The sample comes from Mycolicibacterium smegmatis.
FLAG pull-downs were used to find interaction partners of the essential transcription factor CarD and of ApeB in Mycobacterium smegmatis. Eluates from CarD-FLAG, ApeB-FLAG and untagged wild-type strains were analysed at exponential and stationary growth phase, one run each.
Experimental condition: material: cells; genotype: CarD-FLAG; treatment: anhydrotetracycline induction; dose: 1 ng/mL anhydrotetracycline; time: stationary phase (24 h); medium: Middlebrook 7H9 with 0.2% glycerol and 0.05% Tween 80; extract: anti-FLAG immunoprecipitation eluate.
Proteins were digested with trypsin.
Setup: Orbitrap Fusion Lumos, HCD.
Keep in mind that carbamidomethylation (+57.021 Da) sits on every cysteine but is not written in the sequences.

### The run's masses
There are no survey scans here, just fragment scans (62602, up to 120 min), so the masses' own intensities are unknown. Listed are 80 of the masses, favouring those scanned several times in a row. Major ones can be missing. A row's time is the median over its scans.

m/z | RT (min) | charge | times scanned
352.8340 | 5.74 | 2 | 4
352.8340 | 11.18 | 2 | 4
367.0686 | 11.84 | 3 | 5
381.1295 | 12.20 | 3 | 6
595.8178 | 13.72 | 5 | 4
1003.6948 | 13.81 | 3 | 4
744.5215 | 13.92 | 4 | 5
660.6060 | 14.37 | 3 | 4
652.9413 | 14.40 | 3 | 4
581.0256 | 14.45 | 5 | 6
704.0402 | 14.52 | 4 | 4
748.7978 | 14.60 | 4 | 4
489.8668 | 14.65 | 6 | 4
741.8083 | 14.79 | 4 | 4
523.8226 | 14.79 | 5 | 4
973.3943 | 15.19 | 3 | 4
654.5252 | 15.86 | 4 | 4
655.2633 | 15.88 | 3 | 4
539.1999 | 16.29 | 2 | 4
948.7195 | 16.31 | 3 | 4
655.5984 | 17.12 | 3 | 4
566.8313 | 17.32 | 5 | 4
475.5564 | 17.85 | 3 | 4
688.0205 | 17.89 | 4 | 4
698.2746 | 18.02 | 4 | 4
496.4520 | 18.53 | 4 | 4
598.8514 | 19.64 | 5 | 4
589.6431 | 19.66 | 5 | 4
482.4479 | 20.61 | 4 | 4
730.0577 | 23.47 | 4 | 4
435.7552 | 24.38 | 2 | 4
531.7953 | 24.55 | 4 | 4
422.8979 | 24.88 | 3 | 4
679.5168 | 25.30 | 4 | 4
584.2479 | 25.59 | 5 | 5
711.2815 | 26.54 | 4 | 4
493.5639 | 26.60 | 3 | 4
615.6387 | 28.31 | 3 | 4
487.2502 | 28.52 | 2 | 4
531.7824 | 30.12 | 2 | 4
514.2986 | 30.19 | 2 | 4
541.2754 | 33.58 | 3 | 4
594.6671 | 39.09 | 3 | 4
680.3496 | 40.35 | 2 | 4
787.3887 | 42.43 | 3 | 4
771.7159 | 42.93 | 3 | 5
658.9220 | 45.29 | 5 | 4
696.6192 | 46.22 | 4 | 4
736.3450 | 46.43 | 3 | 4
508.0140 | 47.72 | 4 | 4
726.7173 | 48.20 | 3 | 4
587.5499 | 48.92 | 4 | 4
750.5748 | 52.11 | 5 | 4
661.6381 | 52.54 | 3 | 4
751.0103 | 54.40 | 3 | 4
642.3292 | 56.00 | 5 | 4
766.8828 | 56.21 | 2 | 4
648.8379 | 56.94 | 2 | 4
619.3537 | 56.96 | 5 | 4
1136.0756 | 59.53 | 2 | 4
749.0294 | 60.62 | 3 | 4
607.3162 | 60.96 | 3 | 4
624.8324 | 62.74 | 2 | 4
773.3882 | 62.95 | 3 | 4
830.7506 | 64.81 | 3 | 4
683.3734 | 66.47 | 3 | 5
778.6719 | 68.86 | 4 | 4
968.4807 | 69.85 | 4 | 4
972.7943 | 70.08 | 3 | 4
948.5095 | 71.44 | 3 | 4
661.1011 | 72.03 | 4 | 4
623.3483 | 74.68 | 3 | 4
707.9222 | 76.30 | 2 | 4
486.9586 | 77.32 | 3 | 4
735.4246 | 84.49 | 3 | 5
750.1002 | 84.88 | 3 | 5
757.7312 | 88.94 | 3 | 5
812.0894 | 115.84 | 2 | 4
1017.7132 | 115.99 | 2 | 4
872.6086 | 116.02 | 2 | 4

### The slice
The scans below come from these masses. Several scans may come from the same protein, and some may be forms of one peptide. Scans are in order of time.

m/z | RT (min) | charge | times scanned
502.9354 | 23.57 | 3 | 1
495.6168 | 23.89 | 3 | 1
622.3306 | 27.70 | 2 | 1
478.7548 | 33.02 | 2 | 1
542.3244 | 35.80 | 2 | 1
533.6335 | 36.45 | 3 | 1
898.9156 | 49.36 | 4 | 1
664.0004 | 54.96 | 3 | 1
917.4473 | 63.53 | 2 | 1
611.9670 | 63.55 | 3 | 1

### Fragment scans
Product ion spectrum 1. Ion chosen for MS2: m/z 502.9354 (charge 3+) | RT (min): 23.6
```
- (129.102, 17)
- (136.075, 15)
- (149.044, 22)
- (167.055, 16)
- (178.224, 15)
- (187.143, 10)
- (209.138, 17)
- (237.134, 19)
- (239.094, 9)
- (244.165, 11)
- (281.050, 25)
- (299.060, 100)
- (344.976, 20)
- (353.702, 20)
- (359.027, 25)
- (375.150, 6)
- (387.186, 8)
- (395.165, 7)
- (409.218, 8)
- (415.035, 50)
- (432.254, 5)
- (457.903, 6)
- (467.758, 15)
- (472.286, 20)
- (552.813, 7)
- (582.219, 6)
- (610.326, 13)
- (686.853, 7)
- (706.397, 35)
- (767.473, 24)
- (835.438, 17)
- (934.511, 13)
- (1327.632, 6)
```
Sequence: unassigned

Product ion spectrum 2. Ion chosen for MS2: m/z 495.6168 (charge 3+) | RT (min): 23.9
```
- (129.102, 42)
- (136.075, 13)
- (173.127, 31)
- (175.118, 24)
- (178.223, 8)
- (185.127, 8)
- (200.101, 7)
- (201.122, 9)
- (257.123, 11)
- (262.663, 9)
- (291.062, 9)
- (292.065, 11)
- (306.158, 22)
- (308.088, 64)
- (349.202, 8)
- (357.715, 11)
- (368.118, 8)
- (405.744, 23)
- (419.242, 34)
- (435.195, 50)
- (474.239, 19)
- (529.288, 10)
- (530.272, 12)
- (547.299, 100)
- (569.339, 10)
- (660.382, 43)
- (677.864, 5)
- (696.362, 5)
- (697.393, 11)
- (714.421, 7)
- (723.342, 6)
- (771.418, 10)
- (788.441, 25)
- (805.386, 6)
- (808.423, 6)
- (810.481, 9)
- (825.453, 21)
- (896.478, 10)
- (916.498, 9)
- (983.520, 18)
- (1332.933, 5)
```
Sequence: IKAQGAQQIQLMR
How sure: confident
Annotated peaks:
m/z 175.118: y1
m/z 200.101: AQ internal
m/z 257.123: QQ internal
m/z 306.158: y2
m/z 349.202: b7(2+)
m/z 419.242: y3
m/z 529.288: y4-H2O
m/z 530.272: y4-NH3
m/z 547.299: y4
m/z 569.339: b6
m/z 660.382: y5
m/z 677.864: y12-NH3(2+)
m/z 697.393: b7
m/z 771.418: y6-NH3
m/z 788.441: y6
m/z 808.423: b8-NH3
m/z 825.453: b8
m/z 916.498: y7

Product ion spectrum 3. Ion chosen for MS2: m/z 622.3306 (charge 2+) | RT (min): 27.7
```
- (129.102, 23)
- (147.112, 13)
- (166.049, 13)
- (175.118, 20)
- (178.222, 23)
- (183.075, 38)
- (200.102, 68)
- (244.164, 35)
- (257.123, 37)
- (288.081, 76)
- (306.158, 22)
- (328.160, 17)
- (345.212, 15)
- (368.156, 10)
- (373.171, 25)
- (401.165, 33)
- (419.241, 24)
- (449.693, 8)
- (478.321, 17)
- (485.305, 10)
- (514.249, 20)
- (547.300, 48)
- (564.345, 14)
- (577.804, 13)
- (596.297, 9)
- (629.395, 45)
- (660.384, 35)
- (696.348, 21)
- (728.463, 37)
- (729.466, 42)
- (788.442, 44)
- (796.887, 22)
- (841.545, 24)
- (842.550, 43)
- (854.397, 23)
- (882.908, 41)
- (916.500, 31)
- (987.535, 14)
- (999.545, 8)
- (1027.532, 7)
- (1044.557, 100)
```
Relative to scan 2, this peptide measures about 241.18 Da lighter. The peaks in common include scan 2's y1, y2, y3, y4, y5, y6 and y7. Moved by the same mass: that scan's b6 to 328.160 (b4 here).
Sequence: AQGAQQIQLMR
How sure: confident
Annotated peaks:
m/z 175.118: y1
m/z 183.075: b2-NH3
m/z 200.102: b2
m/z 257.123: b3
m/z 306.158: y2
m/z 328.160: b4
m/z 419.241: y3
m/z 547.300: y4
m/z 660.384: y5
m/z 788.442: y6
m/z 916.500: y7
m/z 987.535: y8
m/z 1027.532: y9-NH3
m/z 1044.557: y9
Probably mixed in: DGDILVGKVTPK/2 at m/z 621.36, with y1 147.112, y2 244.164, b3 288.081, y3 345.212, b4 401.165, b5 514.249, y6 629.395, y7 728.463, y8 841.545

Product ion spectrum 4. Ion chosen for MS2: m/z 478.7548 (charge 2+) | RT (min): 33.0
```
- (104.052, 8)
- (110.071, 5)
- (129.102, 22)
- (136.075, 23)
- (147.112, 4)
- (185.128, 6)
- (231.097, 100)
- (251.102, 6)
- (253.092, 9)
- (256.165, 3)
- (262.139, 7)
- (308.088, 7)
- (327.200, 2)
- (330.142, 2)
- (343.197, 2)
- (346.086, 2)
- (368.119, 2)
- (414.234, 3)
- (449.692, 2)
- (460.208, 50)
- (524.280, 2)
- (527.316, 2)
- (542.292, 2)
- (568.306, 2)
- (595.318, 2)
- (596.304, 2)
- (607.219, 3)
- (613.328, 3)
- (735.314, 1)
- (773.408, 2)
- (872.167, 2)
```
Sequence: LAAAQTGLPD
How sure: confident
Annotated peaks:
m/z 185.128: b2
m/z 231.097: y2
m/z 256.165: b3
m/z 327.200: b4
m/z 595.318: b7-H2O
m/z 596.304: b7-NH3
m/z 613.328: b7

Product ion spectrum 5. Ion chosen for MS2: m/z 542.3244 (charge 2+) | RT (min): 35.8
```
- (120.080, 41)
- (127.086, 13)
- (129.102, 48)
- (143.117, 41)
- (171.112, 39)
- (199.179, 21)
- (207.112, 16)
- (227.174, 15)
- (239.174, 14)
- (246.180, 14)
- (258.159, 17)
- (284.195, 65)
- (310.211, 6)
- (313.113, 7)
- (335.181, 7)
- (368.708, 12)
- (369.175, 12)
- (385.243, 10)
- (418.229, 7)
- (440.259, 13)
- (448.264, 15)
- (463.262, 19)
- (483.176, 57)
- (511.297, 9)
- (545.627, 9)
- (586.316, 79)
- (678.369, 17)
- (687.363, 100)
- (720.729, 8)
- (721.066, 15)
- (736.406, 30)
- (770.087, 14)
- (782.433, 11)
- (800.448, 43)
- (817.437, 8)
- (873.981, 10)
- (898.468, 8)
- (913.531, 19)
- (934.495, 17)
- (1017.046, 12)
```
Sequence: GLLLTPAEAAK
How sure: confident
Annotated peaks:
m/z 129.102: y1-H2O
m/z 143.117: a2
m/z 171.112: b2
m/z 199.179: LL-CO internal
m/z 227.174: LL internal
m/z 284.195: b3
m/z 335.181: y7-H2O(2+)
m/z 369.175: PAEA internal
m/z 418.229: y4
m/z 448.264: y9-H2O(2+)
m/z 586.316: y6
m/z 687.363: y7
m/z 782.433: y8-H2O
m/z 800.448: y8
m/z 913.531: y9

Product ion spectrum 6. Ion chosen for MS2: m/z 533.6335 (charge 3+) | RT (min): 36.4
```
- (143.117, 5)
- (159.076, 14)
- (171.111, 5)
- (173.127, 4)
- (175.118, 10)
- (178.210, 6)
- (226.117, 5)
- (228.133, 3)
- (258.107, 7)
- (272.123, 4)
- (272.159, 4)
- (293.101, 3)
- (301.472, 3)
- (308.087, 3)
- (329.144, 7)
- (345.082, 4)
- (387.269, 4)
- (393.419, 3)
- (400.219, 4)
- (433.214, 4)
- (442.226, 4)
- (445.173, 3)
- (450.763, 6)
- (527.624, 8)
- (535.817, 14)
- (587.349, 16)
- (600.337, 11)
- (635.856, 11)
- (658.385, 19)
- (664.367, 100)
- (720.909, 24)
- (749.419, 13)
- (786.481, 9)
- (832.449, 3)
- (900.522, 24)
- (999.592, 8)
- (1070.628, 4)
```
Sequence: TGLGAEAVNKAAEIVR
How sure: confident
Annotated peaks:
m/z 143.117: GL-CO internal
m/z 159.076: b2
m/z 171.111: GL internal
m/z 175.118: y1
m/z 228.133: GLG internal
m/z 258.107: GAE internal
m/z 272.123: AEA internal
m/z 272.159: b3
m/z 329.144: GAEA internal
m/z 387.269: y3
m/z 400.219: b5
m/z 450.763: y8(2+)
m/z 527.624: precursor-H2O(3+)
m/z 535.817: y10(2+)
m/z 587.349: y5
m/z 600.337: y11(2+)
m/z 635.856: y12(2+)
m/z 658.385: y6
m/z 664.367: y13(2+)
m/z 720.909: y14(2+)
m/z 749.419: y15(2+)
m/z 786.481: y7
m/z 900.522: y8
m/z 999.592: y9
m/z 1070.628: y10

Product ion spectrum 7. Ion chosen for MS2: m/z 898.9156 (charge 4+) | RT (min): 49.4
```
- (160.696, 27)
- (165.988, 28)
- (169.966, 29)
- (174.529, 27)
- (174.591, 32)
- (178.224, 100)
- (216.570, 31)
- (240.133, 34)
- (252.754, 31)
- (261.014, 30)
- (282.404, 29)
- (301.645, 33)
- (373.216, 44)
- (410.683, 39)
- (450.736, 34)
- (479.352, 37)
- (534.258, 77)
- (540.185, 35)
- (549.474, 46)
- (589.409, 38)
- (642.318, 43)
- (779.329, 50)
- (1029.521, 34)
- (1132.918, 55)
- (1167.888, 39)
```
Sequence: not identified

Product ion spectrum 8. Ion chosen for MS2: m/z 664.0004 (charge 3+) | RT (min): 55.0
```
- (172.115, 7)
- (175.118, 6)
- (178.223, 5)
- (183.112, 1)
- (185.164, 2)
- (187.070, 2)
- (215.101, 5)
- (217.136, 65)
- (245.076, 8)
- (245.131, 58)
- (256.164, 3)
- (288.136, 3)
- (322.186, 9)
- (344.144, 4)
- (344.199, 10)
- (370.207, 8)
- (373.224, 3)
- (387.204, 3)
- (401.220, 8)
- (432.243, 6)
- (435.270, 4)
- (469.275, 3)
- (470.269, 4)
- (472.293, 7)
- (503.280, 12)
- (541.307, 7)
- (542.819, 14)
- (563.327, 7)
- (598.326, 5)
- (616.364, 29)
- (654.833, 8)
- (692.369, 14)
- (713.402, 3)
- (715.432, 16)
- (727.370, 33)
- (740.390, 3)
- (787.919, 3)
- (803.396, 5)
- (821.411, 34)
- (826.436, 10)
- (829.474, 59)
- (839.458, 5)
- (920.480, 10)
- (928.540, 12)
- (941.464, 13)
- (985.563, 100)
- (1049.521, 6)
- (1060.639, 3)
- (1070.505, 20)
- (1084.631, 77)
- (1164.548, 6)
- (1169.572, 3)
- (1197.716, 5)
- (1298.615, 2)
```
Sequence: RAEIAGEVDEVEEQLFR
How sure: confident
Annotated peaks:
m/z 175.118: y1
m/z 322.186: y2
m/z 344.144: EVD internal
m/z 435.270: y3
m/z 470.269: b4
m/z 541.307: b5
m/z 563.327: y4
m/z 598.326: b6
m/z 692.369: y5
m/z 727.370: b7
m/z 803.396: y6-H2O
m/z 821.411: y6
m/z 826.436: b8
m/z 920.480: y7
m/z 941.464: b9
m/z 1049.521: y8
m/z 1070.505: b10
m/z 1164.548: y9
m/z 1169.572: b11
m/z 1298.615: b12
Probably mixed in: MLVGVNVLADAVK/2 at m/z 664.89, with b2 245.131, b3 344.199, b4 401.220, y4 432.243, y5 503.280, y6 616.364, b7 713.402, y7 715.432, y8 829.474, y9 928.540, y10 985.563, y11 1084.631, y12 1197.716

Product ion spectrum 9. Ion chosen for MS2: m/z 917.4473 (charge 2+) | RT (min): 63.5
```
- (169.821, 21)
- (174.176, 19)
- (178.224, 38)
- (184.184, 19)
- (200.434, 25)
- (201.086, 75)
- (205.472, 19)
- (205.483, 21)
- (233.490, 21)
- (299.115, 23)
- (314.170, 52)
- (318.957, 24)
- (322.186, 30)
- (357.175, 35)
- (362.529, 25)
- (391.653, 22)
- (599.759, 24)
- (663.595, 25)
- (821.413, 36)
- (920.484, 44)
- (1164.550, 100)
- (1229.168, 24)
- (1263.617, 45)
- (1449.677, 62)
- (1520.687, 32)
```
Relative to scan 8, this peptide measures about 156.10 Da lighter. Shared peaks include scan 8's y2, y6, y7 and y9. Moved by the same mass: that scan's b4 to 314.170 (b3 here).
Sequence: AEIAGEVDEVEEQLFR
How sure: confident
Annotated peaks:
m/z 201.086: b2
m/z 314.170: b3
m/z 322.186: y2
m/z 357.175: AGEV internal
m/z 821.413: y6
m/z 920.484: y7
m/z 1164.550: y9
m/z 1263.617: y10
m/z 1449.677: y12

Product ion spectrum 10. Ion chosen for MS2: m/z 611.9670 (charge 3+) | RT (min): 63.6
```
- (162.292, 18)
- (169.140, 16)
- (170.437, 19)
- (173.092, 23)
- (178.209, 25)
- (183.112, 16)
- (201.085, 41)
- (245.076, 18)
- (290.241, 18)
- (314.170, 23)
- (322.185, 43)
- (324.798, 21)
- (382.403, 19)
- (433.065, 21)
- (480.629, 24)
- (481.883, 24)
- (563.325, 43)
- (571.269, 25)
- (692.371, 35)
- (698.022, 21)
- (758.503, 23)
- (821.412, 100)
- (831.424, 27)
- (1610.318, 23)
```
Same neutral mass as scan 9, in a different charge state and at about the same time. Shared peaks include that scan's b2, b3, y2 and y6.
Sequence: AEIAGEVDEVEEQLFR
How sure: probable
Annotated peaks:
m/z 173.092: a2
m/z 201.085: b2
m/z 245.076: DE internal
m/z 314.170: b3
m/z 322.185: y2
m/z 563.325: y4
m/z 571.269: b6
m/z 692.371: y5
m/z 821.412: y6

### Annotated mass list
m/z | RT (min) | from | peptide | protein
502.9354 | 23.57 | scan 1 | unknown | -
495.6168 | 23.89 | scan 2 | IKAQGAQQIQLMR | atpFH
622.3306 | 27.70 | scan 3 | AQGAQQIQLMR | atpFH
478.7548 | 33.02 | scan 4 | LAAAQTGLPD | atpFH
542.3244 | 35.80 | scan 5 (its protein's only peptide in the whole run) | GLLLTPAEAAK | PknH-like extracellular domain-containing protein (I7G5L3) (rests on one peptide)
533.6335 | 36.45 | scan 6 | TGLGAEAVNKAAEIVR | atpFH
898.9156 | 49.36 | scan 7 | unknown | -
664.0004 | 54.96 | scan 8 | RAEIAGEVDEVEEQLFR | atpFH
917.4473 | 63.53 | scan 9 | AEIAGEVDEVEEQLFR | atpFH
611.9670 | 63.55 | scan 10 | AEIAGEVDEVEEQLFR | atpFH

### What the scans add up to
- Scans 2, 3, 4, 6, 8, 9 and 10: 6 peptides of ATP synthase subunit b-delta (atpFH, A0R203). These scans cover residues 98-110, 119-134, 282-298 and 436-445 of its 445 residues.